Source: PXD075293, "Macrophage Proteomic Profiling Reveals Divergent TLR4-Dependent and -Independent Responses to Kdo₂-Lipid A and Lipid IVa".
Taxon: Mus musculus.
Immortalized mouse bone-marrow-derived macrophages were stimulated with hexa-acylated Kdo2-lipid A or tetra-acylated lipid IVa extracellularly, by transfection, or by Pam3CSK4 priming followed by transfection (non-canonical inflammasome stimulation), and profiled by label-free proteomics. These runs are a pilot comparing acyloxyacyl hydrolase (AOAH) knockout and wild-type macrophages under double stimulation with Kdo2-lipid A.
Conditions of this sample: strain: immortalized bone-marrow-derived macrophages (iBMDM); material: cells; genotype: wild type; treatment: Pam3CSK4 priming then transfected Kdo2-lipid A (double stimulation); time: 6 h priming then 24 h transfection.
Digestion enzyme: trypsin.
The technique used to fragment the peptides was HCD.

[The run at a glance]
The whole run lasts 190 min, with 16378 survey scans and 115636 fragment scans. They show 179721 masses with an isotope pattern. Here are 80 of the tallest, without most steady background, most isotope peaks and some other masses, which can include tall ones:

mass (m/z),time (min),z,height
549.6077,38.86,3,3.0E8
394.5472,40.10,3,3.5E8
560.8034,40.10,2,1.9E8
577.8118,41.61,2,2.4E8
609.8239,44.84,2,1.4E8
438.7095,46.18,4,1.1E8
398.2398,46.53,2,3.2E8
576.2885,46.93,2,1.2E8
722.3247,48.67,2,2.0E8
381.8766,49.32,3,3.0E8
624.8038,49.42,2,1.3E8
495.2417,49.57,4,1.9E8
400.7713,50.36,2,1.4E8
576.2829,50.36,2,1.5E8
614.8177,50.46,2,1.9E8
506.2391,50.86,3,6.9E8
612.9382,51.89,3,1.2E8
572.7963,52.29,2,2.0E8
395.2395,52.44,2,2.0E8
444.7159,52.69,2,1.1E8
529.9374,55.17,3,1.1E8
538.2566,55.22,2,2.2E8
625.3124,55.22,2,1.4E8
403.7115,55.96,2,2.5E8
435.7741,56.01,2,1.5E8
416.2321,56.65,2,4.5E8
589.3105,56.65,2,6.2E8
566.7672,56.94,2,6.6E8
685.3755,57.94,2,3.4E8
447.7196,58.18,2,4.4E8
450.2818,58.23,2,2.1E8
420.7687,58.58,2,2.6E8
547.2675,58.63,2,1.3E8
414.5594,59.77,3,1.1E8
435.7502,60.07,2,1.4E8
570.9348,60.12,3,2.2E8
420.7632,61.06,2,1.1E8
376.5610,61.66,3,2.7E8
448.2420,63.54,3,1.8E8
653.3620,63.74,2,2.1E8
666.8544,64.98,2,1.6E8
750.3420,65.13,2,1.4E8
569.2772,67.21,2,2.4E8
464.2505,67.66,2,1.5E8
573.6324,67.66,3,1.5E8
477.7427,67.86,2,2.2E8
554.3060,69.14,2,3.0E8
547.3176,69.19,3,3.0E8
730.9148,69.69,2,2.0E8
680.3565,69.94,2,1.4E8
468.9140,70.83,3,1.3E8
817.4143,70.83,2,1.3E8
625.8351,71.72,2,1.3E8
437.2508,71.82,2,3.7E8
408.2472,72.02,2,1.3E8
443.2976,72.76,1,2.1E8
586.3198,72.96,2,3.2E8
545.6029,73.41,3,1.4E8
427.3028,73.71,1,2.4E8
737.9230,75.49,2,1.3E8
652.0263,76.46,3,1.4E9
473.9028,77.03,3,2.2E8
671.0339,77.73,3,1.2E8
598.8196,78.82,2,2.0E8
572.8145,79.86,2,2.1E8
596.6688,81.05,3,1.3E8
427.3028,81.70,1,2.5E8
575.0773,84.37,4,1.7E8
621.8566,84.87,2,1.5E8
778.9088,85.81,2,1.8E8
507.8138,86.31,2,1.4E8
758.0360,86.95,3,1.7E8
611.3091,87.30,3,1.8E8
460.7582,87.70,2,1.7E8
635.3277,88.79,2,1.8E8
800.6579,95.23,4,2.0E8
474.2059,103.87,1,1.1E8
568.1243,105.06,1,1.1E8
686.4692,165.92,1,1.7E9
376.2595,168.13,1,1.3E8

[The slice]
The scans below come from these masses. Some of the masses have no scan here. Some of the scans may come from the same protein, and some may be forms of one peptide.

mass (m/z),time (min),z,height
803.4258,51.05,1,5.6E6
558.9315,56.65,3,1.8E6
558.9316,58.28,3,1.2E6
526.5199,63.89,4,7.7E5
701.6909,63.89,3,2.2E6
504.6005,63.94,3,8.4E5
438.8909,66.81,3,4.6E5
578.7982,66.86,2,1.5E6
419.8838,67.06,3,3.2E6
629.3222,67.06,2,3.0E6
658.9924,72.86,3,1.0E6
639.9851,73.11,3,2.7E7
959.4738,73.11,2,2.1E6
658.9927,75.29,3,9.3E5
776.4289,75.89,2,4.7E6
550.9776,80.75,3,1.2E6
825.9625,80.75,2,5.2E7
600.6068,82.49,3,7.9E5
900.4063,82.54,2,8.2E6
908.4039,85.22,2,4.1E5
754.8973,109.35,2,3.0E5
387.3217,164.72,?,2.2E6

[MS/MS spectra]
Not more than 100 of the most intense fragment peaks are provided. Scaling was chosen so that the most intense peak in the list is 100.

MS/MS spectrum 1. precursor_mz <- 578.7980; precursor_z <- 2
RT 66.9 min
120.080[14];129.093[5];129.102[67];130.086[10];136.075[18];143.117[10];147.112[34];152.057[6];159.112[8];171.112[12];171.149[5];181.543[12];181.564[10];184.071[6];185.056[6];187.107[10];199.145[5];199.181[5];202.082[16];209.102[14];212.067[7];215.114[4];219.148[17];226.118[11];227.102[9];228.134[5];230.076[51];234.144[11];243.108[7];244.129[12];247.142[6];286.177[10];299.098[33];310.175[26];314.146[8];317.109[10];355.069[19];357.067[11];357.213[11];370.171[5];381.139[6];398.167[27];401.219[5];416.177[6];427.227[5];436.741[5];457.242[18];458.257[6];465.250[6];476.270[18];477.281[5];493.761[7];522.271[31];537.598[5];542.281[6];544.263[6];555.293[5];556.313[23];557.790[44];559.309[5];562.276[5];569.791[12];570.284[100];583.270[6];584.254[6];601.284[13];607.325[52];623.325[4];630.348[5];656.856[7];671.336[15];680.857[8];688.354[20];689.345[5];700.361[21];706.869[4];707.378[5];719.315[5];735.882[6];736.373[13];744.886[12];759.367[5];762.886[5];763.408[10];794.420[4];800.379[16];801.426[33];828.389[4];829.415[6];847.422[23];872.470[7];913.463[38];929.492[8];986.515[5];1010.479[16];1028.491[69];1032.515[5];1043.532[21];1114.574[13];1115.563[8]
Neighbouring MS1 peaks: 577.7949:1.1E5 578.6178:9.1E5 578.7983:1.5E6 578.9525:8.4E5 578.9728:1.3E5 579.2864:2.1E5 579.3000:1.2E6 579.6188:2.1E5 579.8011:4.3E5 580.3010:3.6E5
Putative IDs:
1. KDIEDVFYK | 99%
Labelled peaks: 570.284 = prec-NH3^2, 1028.491 = y8, 129.102 = y1-H2O, 913.463 = y7, 147.112 = y1, 310.175 = y2, 556.313 = y4, 847.422 = b7, 136.075 = Imm-Y, 457.242 = y3, 800.379 = y6, 1010.479 = b8, 671.336 = y5, 120.080 = Imm-F, 601.284 = b5, 569.791 = prec-H2O^2, 244.129 = b2, 226.118 = b2-H2O, 357.213 = b3, 130.086 = y1-NH3, 227.102 = b2-NH3, 829.415 = b7-H2O, 583.270 = b5-H2O, 584.254 = b5-NH3

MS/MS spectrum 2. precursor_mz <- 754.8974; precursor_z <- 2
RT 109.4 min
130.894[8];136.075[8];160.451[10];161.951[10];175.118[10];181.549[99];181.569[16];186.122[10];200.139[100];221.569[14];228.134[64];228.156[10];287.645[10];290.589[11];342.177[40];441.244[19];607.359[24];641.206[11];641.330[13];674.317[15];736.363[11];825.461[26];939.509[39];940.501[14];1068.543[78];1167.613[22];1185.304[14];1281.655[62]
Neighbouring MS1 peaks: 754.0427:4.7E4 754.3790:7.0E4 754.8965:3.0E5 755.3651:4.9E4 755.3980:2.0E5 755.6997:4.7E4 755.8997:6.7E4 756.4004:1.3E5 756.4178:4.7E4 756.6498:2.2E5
Putative IDs:
1. NINVENAFFTLAR | 99%
Labelled peaks: 200.139 = a2, 1068.543 = y9, 228.134 = b2, 1281.655 = y11, 342.177 = b3, 939.509 = y8, 825.461 = y7, 607.359 = y5, 1167.613 = y10, 441.244 = b4, 641.330 = y11^2, 175.118 = y1

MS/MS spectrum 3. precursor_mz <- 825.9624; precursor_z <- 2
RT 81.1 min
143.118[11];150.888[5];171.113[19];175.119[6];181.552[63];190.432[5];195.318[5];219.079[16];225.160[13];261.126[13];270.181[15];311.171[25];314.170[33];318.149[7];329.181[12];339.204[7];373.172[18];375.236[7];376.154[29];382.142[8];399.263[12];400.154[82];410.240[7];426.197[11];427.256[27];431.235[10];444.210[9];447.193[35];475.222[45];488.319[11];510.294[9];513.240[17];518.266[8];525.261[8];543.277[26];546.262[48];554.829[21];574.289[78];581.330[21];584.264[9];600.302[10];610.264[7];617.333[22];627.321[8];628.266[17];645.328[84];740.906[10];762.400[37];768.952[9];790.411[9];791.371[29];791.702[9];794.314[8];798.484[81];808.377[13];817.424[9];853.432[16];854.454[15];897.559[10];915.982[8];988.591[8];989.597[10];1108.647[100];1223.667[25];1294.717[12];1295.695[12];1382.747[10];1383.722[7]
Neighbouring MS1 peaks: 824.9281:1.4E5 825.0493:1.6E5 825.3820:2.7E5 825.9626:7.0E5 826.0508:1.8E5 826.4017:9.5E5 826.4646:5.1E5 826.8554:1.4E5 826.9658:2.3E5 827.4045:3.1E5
Putative IDs:
1. VAVSADPNVPNVIVTR | 99%
Labelled peaks: 1108.647 = y10, 798.484 = y7, 543.277 = b6, 1223.667 = y11, 311.171 = int PNV, 554.829 = y10^2, 171.113 = b2, 373.172 = int VSAD, 853.432 = b9, 270.181 = b3, 329.181 = int AVSA, 1294.717 = y12, 426.197 = int DPNV, 488.319 = y4, 143.118 = a2, 897.559 = y8, 740.906 = y14^2, 525.261 = b6-H2O, 339.204 = b4-H2O, 410.240 = b5-H2O, 375.236 = y3, 175.119 = y1

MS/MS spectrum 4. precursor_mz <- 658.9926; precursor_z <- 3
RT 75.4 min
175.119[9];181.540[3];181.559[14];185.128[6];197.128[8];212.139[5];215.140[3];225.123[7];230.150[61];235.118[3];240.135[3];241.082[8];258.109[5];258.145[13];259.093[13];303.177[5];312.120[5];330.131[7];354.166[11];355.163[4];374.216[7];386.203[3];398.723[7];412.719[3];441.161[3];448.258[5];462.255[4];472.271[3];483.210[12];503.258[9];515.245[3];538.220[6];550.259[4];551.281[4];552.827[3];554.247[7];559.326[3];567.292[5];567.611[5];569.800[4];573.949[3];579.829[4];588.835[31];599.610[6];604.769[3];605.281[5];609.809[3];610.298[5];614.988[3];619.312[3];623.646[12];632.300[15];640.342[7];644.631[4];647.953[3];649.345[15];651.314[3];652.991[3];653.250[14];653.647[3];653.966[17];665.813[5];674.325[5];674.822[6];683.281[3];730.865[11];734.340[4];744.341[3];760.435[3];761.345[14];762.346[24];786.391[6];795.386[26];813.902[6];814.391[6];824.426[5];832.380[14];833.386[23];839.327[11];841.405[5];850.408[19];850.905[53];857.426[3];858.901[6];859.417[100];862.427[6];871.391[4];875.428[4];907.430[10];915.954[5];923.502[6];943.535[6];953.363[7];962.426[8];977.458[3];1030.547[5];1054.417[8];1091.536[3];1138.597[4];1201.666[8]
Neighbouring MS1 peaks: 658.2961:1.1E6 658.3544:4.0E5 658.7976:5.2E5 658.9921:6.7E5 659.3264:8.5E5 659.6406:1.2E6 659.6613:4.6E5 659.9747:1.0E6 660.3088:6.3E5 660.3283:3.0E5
Putative IDs:
1. [+57.0215]-SIQEIQELDKDDESLR | 75%
Labelled peaks: 859.417 = y14^2, 230.150 = a2, 850.905 = y14-NH3^2, 795.386 = y13^2, 850.408 = y14-H2O^2, 258.145 = b2, 730.865 = y12^2, 175.119 = y1, 674.822 = y11^2 13C, 786.391 = y13-H2O^2, 862.427 = y7, 674.325 = y11^2, 665.813 = y11-NH3^2, 610.298 = y10^2, 915.954 = y15^2, 734.340 = y6, 515.245 = b4, 977.458 = y8, 619.312 = y5, 652.991 = prec-H2O^3, 386.203 = b3, 240.135 = b2-H2O

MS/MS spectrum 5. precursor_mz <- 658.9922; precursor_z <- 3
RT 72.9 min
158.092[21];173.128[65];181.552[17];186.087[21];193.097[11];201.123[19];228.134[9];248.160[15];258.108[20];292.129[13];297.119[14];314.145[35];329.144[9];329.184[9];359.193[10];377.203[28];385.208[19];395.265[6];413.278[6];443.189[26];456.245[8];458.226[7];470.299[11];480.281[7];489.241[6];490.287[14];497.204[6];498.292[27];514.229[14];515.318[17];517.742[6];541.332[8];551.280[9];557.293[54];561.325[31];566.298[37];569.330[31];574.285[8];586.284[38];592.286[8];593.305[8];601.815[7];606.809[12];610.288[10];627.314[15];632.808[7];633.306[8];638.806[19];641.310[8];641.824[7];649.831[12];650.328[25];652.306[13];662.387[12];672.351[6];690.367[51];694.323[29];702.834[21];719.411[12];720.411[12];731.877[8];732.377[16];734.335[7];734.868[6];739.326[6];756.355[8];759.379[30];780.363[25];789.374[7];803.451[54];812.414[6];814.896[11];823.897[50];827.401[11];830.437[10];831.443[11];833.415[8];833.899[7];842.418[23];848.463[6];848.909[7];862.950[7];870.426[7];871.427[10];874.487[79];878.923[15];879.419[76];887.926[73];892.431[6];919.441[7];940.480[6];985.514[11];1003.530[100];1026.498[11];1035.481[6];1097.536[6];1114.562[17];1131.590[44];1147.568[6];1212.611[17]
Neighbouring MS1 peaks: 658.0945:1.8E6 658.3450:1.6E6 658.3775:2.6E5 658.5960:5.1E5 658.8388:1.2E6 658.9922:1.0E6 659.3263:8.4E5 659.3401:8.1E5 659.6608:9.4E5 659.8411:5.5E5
Putative IDs:
1. SIQEIQELDK[+57.0215]DDESLR | 65%
Labelled peaks: 879.419 = y14-NH3^2, 887.926 = y14^2, 173.128 = a2, 823.897 = y13^2, 759.379 = y12^2, 694.323 = y11-NH3^2, 158.092 = y1-NH3, 702.834 = y11^2, 201.123 = b2, 638.806 = y10^2, 878.923 = y14-H2O^2, 814.896 = y13-H2O^2, 329.184 = b3, 592.286 = y14^3, 574.285 = y9^2, 458.226 = b4, 919.441 = y7, 734.335 = y6, 517.742 = y8^2, 1147.568 = y9

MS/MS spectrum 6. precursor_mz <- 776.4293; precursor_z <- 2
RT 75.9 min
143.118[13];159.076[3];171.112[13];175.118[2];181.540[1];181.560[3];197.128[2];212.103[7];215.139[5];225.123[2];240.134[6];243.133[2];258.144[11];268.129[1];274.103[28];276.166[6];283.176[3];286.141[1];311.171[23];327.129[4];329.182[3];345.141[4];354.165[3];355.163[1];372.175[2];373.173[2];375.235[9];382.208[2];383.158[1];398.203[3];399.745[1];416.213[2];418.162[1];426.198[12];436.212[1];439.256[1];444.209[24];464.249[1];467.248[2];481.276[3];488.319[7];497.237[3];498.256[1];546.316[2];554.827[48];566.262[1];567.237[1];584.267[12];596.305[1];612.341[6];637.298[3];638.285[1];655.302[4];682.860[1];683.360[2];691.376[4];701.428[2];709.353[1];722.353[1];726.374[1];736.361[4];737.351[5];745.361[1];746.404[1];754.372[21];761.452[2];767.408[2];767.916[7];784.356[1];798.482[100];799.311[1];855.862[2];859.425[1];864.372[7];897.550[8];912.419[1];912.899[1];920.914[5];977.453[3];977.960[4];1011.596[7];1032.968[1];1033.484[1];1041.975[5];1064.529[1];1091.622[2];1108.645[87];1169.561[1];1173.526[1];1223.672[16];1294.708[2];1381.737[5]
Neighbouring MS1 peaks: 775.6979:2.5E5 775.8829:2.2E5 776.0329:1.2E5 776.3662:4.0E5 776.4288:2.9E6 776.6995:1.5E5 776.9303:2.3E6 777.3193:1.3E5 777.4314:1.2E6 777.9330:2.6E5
Compared with scan 3, the neutral mass is about 99.07 Da lighter. Shared peaks include that scan's y3, y4, y7, y8, y10, y10^2, y11 and y12. Shifted by that mass, divided by the ion's charge: that scan's b3 to 171.112 (b2 here), b6 to 444.209 (b5 here), b9 to 754.372 (b8 here), y14^2 to 691.376 (y13^2 here).
Putative IDs:
1. AVSADPNVPNVIVTR | 99%
Labelled peaks: 798.482 = y7, 1108.645 = y10, 554.827 = y10^2, 274.103 = int SAD, 444.209 = b5, 311.171 = b4-H2O, 754.372 = b8, 1223.672 = y11, 171.112 = b2, 143.118 = a2, 426.198 = b5-H2O, 258.144 = b3, 375.235 = y3, 897.550 = y8, 488.319 = y4, 767.916 = prec-NH3^2, 1011.596 = y9, 212.103 = int PN, 276.166 = y2, 612.341 = y11^2, 240.134 = b3-H2O, 1381.737 = y13, 737.351 = b8-NH3, 691.376 = y13^2, 327.129 = int DPN, 736.361 = b8-H2O, 655.302 = b7, 329.182 = b4, 159.076 = int SA, 637.298 = b7-H2O, 701.428 = y6, 175.118 = y1, 197.128 = int VP, 1294.708 = y12, 373.173 = int VSAD, 416.213 = a5, 546.316 = y10-NH3^2, 1091.622 = y10-NH3, 683.360 = y13-NH3^2 13C, 682.860 = y13-NH3^2, 1064.529 = b11, 399.745 = y7^2, 726.374 = a8

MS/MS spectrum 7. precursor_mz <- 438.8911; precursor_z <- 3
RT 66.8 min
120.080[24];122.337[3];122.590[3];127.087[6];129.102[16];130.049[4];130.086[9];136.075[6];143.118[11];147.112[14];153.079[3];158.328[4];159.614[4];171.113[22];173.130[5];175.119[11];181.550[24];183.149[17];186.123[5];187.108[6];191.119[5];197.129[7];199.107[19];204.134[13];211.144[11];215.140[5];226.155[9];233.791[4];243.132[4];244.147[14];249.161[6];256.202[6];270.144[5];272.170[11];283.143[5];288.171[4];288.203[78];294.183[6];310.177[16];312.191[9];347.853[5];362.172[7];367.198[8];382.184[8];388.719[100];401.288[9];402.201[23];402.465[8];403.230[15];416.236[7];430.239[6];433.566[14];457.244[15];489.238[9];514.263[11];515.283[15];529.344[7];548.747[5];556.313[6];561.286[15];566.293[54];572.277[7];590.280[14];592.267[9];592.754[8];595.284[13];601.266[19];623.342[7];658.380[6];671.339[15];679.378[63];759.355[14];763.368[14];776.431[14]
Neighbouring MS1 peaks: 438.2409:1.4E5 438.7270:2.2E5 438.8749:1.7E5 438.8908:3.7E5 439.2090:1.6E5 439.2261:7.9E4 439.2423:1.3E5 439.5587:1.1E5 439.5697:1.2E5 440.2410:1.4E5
Putative IDs:
1. [+57.0215]-TKDIEDVFYK | 50%
2. TK[+57.0215]DIEDVFYK | 20%
The site of the modification is ambiguous.
Labelled peaks under the best match: 120.080 = Imm-F, 402.201 = b3, 129.102 = y1-H2O, 310.177 = y2, 671.339 = y5, 457.244 = y3, 515.283 = b4, 759.355 = b6, 147.112 = y1, 130.086 = y1-NH3, 136.075 = Imm-Y, 556.313 = y4, 270.144 = b2-NH3

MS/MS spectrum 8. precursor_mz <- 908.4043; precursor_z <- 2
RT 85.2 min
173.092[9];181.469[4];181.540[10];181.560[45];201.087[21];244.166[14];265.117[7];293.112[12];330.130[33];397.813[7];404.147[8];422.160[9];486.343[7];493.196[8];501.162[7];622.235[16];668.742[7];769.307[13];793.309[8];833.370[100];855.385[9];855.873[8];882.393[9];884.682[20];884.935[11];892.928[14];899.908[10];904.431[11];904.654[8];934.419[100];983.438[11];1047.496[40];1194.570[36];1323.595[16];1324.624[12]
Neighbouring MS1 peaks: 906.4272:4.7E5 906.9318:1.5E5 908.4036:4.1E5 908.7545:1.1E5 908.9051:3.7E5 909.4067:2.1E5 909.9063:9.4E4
Putative IDs:
1. AEEYEFLTP[+15.9949]M[+15.9949]EEAPK | 70%
Labelled peaks: 833.370 = y7, 934.419 = y8, 1047.496 = y9, 1194.570 = y10, 330.130 = b3, 201.087 = b2, 622.235 = b5, 244.166 = y2, 769.307 = b6, 293.112 = int EY, 983.438 = b8, 882.393 = b7, 173.092 = a2, 493.196 = b4, 265.117 = int EY-CO

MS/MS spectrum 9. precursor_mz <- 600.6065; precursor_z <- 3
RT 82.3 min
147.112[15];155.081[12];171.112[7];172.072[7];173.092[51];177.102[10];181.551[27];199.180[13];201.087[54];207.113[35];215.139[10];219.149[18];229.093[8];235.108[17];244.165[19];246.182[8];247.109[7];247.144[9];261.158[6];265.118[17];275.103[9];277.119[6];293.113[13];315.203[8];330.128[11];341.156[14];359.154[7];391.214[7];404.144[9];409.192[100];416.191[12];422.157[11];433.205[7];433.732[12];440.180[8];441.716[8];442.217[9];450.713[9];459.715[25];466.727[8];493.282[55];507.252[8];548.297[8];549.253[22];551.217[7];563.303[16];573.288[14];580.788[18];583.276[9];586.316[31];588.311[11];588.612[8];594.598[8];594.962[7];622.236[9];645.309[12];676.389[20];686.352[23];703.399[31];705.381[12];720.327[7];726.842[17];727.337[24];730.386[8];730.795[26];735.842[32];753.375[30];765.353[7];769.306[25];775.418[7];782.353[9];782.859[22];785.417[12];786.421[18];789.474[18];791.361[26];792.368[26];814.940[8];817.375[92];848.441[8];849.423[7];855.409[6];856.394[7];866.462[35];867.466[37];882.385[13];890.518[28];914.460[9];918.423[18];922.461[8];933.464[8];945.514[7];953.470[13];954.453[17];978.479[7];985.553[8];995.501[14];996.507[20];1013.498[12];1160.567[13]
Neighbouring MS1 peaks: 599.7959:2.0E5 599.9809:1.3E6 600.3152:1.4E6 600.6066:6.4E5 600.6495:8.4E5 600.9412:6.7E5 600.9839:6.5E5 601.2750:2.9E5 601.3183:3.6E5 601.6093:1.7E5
Putative IDs:
1. AEEYEFLTPM[+15.9949]EEAPK | 99%
Labelled peaks: 409.192 = y7^2, 817.375 = y7, 201.087 = b2, 173.092 = a2, 735.842 = y12^2, 753.375 = y7-CH4SO, 791.361 = y13-H2O^2, 459.715 = y8^2, 769.306 = b6, 727.337 = y12-NH3^2, 244.165 = y2, 918.423 = y8, 580.788 = y10-H2O^2, 726.842 = y12-H2O^2, 147.112 = y1, 573.288 = y5, 1160.567 = y10-H2O, 882.385 = b7, 1013.498 = y9-H2O, 645.309 = y11-H2O^2, 330.128 = b3, 422.157 = int EEY, 450.713 = y8-H2O^2, 622.236 = b5, 404.144 = int EEY-H2O, 315.203 = y3, 507.252 = y9-H2O^2, 440.180 = int YEF, 594.598 = prec-H2O^3, 720.327 = y6

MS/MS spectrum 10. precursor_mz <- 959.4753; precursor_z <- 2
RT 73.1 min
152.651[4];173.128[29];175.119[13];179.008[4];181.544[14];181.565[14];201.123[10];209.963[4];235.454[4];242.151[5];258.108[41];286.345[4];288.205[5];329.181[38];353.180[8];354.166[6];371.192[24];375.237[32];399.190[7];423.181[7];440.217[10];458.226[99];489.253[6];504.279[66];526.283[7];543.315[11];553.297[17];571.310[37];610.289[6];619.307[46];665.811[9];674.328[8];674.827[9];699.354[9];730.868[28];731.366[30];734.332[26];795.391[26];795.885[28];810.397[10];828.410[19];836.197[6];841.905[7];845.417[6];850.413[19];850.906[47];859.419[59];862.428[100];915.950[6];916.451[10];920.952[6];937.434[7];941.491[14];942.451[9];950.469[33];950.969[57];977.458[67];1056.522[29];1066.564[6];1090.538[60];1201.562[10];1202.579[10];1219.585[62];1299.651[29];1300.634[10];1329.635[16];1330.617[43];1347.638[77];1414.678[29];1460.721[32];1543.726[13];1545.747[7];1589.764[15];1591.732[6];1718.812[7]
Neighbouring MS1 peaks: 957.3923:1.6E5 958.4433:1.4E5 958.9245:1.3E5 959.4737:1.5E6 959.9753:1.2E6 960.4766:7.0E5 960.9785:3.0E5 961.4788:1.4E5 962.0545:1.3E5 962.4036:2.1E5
Putative IDs:
1. SIQEIQELDKDDESLR | 99%
Labelled peaks: 862.428 = y7, 458.226 = b4, 1347.638 = y11, 977.458 = y8, 504.279 = y4, 1219.585 = y10, 1090.538 = y9, 859.419 = y14^2, 950.969 = prec-NH3^2, 850.906 = y14-NH3^2, 619.307 = y5, 1330.617 = y11-NH3, 258.108 = int QE, 329.181 = b3, 571.310 = b5, 950.469 = prec-H2O^2, 1460.721 = y12, 375.237 = y3, 731.366 = y12^2 13C, 1414.678 = b12, 1056.522 = b9, 173.128 = a2, 1299.651 = b11, 730.868 = y12^2, 795.885 = y13^2 13C, 795.391 = y13^2, 734.332 = y6, 371.192 = int IQE, 850.413 = y14-H2O^2, 828.410 = b7, 553.297 = b5-H2O, 1329.635 = y11-H2O, 1589.764 = y13, 941.491 = b8, 175.119 = y1, 1543.726 = b13, 543.315 = a5, 440.217 = b4-H2O, 916.451 = y15^2 13C, 810.397 = b7-H2O, 1201.562 = y10-H2O, 201.123 = b2, 665.811 = y11-NH3^2, 674.827 = y11^2 13C, 674.328 = y11^2, 353.180 = int IQE-H2O, 915.950 = y15^2, 610.289 = y10^2, 242.151 = int IQ, 288.205 = y2

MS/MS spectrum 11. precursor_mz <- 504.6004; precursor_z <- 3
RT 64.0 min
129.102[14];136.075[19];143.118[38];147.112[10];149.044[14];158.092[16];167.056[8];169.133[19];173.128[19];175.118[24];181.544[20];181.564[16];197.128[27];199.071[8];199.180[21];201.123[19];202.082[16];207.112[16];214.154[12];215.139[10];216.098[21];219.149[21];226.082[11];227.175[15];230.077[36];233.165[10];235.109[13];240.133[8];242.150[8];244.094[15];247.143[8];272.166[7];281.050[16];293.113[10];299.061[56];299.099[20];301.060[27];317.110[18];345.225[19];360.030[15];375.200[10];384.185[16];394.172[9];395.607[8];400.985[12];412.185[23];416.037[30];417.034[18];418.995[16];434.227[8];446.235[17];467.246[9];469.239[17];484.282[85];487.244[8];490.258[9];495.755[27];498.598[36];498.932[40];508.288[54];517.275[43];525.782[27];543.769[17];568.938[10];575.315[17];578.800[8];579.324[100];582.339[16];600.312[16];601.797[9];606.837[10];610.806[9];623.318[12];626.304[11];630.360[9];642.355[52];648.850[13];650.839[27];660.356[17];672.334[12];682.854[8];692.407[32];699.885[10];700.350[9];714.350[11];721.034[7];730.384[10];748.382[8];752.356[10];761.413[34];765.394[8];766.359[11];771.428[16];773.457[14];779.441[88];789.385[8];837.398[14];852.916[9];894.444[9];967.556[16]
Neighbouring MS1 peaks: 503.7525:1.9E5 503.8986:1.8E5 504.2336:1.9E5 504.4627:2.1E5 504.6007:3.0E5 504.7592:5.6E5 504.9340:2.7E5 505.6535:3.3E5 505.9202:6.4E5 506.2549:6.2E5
Putative IDs:
1. QSFVLK[+57.0215]EGVEYR | 50%
Labelled peaks: 498.932 = prec-H2O^3 13C, 498.598 = prec-H2O^3, 525.782 = y8^2, 175.118 = y1, 216.098 = b2, 136.075 = Imm-Y, 575.315 = b5, 469.239 = y7^2, 158.092 = y1-NH3, 648.850 = y10^2, 623.318 = y5, 752.356 = y6, 199.071 = b2-NH3, 578.800 = b10-H2O^2

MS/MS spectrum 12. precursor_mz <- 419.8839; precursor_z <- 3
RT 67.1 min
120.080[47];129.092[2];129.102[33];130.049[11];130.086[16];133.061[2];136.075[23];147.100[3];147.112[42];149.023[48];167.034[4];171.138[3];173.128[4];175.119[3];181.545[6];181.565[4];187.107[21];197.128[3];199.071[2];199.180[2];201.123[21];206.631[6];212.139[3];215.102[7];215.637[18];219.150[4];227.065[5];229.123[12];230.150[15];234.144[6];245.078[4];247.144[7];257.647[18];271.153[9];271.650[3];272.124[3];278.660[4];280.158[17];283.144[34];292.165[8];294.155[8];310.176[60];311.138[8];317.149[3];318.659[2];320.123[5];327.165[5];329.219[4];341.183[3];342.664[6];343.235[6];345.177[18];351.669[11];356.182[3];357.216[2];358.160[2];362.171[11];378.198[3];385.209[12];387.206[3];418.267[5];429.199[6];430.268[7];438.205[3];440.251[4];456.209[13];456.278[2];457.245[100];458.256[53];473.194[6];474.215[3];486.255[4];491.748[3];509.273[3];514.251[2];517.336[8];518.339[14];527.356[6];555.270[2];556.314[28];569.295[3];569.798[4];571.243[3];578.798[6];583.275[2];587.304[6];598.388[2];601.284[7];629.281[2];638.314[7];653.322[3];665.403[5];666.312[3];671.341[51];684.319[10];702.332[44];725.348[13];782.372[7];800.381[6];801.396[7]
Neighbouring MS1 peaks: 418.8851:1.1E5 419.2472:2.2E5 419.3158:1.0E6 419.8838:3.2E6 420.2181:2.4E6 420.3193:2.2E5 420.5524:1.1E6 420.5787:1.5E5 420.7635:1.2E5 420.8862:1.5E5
Compared with scan 1, this peptide measures about 101.05 Da heavier. Shared peaks include that scan's y1, y2, y3, y4, y5 and y6. Moved by the same mass: scan 1's b2 to 345.177 (b3 here), b3 to 458.256 (b4 here), b5 to 702.332 (b6 here).
Putative IDs:
1. TKDIEDVFYK | 99%
Labelled peaks: 457.245 = y3, 310.176 = y2, 458.256 = b4, 671.341 = y5, 120.080 = Imm-F, 702.332 = b6, 147.112 = y1, 283.144 = int FY-CO, 129.102 = y1-H2O, 556.314 = y4, 136.075 = Imm-Y, 187.107 = int DV-CO, 345.177 = b3, 130.086 = y1-NH3, 230.150 = b2, 229.123 = y3^2, 362.171 = int DVF, 351.669 = b6^2, 684.319 = b6-H2O, 292.165 = y2-H2O, 311.138 = int FY, 294.155 = b5^2, 430.268 = a4, 247.144 = int VF, 215.102 = int DV, 801.396 = b7, 782.372 = y6-H2O, 800.381 = y6, 587.304 = b5, 578.798 = y9^2, 342.664 = b6-H2O^2, 327.165 = b3-H2O, 227.065 = int ED-H2O, 440.251 = b4-H2O, 486.255 = int KDIE, 278.660 = y4^2, 569.798 = y9-H2O^2, 219.150 = int VF-CO, 245.078 = int ED, 212.139 = b2-H2O, 569.295 = b5-H2O, 357.216 = int KDI, 358.160 = int DIE

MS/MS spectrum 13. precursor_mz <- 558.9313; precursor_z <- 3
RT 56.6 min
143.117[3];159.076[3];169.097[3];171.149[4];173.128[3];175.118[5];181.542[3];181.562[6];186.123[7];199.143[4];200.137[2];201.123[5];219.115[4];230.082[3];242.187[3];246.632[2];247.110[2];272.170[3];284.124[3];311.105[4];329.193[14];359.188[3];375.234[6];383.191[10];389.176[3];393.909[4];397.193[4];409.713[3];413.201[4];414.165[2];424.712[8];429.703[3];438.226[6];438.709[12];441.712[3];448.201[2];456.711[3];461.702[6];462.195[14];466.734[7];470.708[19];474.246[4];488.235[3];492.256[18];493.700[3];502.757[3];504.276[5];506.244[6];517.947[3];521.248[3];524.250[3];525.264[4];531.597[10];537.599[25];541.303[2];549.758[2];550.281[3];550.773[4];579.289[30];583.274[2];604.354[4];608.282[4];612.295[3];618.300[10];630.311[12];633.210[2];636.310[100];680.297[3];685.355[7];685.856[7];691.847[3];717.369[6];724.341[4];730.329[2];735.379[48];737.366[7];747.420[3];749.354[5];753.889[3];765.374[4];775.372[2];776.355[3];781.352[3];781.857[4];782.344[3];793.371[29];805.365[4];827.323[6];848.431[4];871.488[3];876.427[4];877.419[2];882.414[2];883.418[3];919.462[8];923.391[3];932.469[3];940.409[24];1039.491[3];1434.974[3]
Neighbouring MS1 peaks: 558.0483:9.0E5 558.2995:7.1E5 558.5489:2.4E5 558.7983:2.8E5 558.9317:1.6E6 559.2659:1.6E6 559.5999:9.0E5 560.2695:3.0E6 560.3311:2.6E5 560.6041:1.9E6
Putative IDs:
1. IDK[+57.0215]TDYM[+15.9949]VGSYGPR | 35%
2. ID[+57.0215]KTDYM[+15.9949]VGSYGPR | 15%
3. IDKTD[+57.0215]YM[+15.9949]VGSYGPR | 15%
4. [+57.0215]-IDKTDYM[+15.9949]VGSYGPR | 10%
The site of the modification is ambiguous.
Labelled peaks under the best match: 636.310 = y6, 735.379 = y7, 579.289 = y5, 793.371 = b6, 537.599 = prec-CH4SO^3, 940.409 = b7, 470.708 = b7^2, 492.256 = y4, 329.193 = y3, 462.195 = b7-NH3^2, 630.311 = b5, 618.300 = y6-H2O, 461.702 = b7-H2O^2, 717.369 = y7-H2O, 749.354 = y13-CH4SO^2, 175.118 = y1, 201.123 = a2, 311.105 = int YM[+15.9949], 397.193 = b6^2, 474.246 = y4-H2O, 765.374 = a6, 219.115 = int M[+15.9949]V-CO, 781.857 = y13^2 13C, 612.295 = b5-H2O, 409.713 = y8-CH4SO^2, 781.352 = y13^2, 272.170 = y2, 441.712 = y8^2, 359.188 = y7-H2O^2, 882.414 = y8, 247.110 = int M[+15.9949]V, 246.632 = y4^2

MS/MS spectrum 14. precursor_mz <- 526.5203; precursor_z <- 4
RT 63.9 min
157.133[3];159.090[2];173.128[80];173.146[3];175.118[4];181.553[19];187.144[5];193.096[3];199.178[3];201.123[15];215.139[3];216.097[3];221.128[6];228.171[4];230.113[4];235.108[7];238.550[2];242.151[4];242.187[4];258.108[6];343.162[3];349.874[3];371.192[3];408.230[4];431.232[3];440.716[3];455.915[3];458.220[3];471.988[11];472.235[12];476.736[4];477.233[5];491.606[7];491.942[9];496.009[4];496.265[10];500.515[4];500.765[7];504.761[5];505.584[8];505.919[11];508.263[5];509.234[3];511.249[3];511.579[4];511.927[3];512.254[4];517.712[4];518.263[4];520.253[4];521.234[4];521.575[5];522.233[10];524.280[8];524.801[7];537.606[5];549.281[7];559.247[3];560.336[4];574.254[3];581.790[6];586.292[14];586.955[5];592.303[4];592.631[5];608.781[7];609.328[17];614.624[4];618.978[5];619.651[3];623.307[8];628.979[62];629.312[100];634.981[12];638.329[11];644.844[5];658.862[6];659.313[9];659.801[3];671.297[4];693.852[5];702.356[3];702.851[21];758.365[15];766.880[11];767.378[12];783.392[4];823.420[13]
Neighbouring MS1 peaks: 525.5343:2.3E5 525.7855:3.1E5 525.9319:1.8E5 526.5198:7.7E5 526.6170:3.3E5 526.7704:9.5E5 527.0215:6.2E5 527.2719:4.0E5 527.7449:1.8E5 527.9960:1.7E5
Putative IDs:
1. SIQEIQELDK[+57.0215]DDESLRK | 25%
2. SIQEIQELDKDDE[+57.0215]SLRK | 15%
3. SIQEIQELDKDD[+57.0215]ESLRK | 15%
4. SIQEIQELDKD[+57.0215]DESLRK | 10%
The site of the modification is ambiguous.
Labelled peaks under the best match: 173.128 = a2, 702.851 = y11^2, 758.365 = y12-NH3^2, 201.123 = b2, 823.420 = y13^2, 767.378 = y12^2 13C, 634.981 = y15^3, 638.329 = y10^2, 766.880 = y12^2, 524.280 = y8^2, 549.281 = y13^3, 581.790 = y9^2, 504.761 = y16^4, 693.852 = y11-H2O^2, 592.303 = y14^3, 371.192 = int IQE, 458.220 = b4

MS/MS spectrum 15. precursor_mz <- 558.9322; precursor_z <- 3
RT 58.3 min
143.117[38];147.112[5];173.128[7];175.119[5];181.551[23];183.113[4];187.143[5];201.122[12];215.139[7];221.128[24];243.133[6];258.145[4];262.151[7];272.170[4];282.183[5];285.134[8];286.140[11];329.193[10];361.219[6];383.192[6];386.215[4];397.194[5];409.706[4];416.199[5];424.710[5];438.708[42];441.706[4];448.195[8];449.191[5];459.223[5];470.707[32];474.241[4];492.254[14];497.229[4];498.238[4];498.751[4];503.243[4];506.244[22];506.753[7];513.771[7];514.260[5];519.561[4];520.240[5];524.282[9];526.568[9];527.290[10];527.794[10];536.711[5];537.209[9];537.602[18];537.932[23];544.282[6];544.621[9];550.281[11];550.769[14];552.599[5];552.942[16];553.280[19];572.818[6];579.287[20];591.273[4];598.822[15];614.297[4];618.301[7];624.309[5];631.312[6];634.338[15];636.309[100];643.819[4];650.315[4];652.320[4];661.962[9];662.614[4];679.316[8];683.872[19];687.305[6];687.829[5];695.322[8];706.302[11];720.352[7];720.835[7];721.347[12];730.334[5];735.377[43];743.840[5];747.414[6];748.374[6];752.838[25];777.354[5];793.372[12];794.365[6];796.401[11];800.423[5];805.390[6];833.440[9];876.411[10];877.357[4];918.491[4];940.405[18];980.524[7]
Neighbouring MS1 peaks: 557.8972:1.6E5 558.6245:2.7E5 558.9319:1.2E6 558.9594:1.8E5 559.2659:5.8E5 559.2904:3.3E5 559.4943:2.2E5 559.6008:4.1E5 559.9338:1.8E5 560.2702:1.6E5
Putative IDs:
1. [+57.0215]-IDKTDYM[+15.9949]VGSYGPR | 70%
2. ID[+57.0215]KTDYM[+15.9949]VGSYGPR | 10%
The site of the modification is ambiguous.
Labelled peaks under the best match: 636.309 = y6, 735.377 = y7, 143.117 = a1, 470.707 = b7^2, 752.838 = y13^2, 579.287 = y5, 940.405 = b7, 492.254 = y4, 793.372 = b6, 286.140 = b2, 329.193 = y3, 876.411 = b7-CH4SO, 695.322 = y12^2, 618.301 = y6-H2O, 743.840 = y13-H2O^2, 520.240 = b8^2, 397.194 = b6^2, 175.119 = y1, 441.706 = y8^2, 258.145 = b4^2, 272.170 = y2

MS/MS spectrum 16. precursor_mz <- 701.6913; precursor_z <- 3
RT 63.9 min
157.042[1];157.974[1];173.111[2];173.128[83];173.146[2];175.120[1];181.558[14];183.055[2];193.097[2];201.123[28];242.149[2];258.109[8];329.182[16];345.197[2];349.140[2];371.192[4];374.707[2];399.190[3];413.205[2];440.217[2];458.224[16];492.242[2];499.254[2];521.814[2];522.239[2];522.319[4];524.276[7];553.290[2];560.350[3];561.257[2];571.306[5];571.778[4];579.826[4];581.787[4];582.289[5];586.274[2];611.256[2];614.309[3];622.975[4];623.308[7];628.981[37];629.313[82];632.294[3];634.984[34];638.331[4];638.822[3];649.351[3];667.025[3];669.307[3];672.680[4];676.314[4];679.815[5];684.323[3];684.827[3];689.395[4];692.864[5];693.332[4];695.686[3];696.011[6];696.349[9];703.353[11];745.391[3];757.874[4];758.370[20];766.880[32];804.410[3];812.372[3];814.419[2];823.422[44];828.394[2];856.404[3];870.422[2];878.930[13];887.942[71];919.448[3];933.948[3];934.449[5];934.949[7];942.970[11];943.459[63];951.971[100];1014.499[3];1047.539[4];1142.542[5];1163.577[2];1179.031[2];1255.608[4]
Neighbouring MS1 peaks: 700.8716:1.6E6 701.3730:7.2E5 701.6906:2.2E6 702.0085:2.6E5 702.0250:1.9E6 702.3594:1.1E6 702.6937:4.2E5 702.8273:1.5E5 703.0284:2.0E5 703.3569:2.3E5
Compared with scan 10, this peptide measures about 185.12 Da heavier. The peaks in common include that scan's b2, b3, b4 and b5. Shifted by that mass: scan 10's y3 to 560.350 (y4 here), y4 to 689.395 (y5 here), y5 to 804.410 (y6 here), y6 to 919.448 (y7 here), y7 to 1047.539 (y8 here).
Putative IDs:
1. SIQEIQELDKDDESLRK[+57.0215] | 50%
2. SIQEIQELDKDDE[+57.0215]SLRK | 10%
The site of the modification is ambiguous.
Labelled peaks under the best match: 951.971 = y15^2, 173.128 = a2, 887.942 = y14^2, 943.459 = y15-NH3^2, 823.422 = y13^2, 634.984 = y15^3, 766.880 = y12^2, 201.123 = b2, 758.370 = y12-NH3^2, 458.224 = b4, 329.182 = b3, 878.930 = y14-H2O^2, 942.970 = y15-H2O^2, 696.349 = prec-NH3^3 13C, 258.109 = int QE, 524.276 = y8^2, 696.011 = prec-NH3^3, 582.289 = y9^2 13C, 571.306 = b5, 757.874 = y12-H2O^2, 371.192 = int IQE, 638.331 = y10^2, 672.680 = y16^3, 689.395 = y5, 1047.539 = y8, 581.787 = y9^2, 560.350 = y4, 804.410 = y6, 695.686 = prec-H2O^3, 919.448 = y7, 814.419 = y13-H2O^2, 553.290 = b5-H2O, 242.149 = int IQ, 345.197 = y5^2, 440.217 = b4-H2O, 499.254 = int QEIQ

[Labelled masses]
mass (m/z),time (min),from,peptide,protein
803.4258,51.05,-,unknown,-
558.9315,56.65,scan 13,IDK[+57.0215]TDYM[+15.9949]VGSYGPR (only a guess),"Arhgdia, if the peptide is right"
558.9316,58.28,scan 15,[+57.0215]-IDKTDYM[+15.9949]VGSYGPR (uncertain),"Arhgdia, if the peptide is right"
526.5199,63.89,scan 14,SIQEIQELDK[+57.0215]DDESLRK (only a guess),"Arhgdia, if the peptide is right"
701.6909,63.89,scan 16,SIQEIQELDKDDESLRK[+57.0215] (uncertain),"Arhgdia, if the peptide is right"
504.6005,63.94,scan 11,QSFVLK[+57.0215]EGVEYR (uncertain),"Arhgdia, if the peptide is right"
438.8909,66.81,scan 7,[+57.0215]-TKDIEDVFYK (only a guess),"Srsf1, if the peptide is right"
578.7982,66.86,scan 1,KDIEDVFYK,Srsf1
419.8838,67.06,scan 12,TKDIEDVFYK,Srsf1
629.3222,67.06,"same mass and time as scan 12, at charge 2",TKDIEDVFYK,Srsf1
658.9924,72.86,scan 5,SIQEIQELDK[+57.0215]DDESLR (uncertain),"Arhgdia, if the peptide is right"
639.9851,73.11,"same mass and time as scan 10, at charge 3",SIQEIQELDKDDESLR,Arhgdia
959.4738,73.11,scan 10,SIQEIQELDKDDESLR,Arhgdia
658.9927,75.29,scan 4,[+57.0215]-SIQEIQELDKDDESLR (uncertain),"Arhgdia, if the peptide is right"
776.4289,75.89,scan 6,AVSADPNVPNVIVTR,Arhgdia
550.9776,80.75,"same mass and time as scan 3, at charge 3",VAVSADPNVPNVIVTR,Arhgdia
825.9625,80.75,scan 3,VAVSADPNVPNVIVTR,Arhgdia
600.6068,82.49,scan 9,AEEYEFLTPM[+15.9949]EEAPK,Arhgdia
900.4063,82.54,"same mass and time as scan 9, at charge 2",AEEYEFLTPM[+15.9949]EEAPK,Arhgdia
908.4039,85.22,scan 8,AEEYEFLTP[+15.9949]M[+15.9949]EEAPK (uncertain),"Arhgdia, if the peptide is right"
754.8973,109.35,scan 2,NINVENAFFTLAR,Rab8a
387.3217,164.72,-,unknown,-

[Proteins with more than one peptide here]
- Scans 1 and 12: 2 peptides of Serine/arginine-rich splicing factor 1 (Srsf1, Q6PDM2). These scans cover residues 29-38 of its 248 residues. Scan 7 may belong here too.
- Scans 3, 6, 9 and 10: 4 peptides of Rho GDP-dissociation inhibitor 1 (Arhgdia, Q99PT1). These scans cover residues 34-49, 59-74 and 153-167 of its 204 residues. Scans 4, 5, 8, 11, 13, 14, 15 and 16 may belong here too.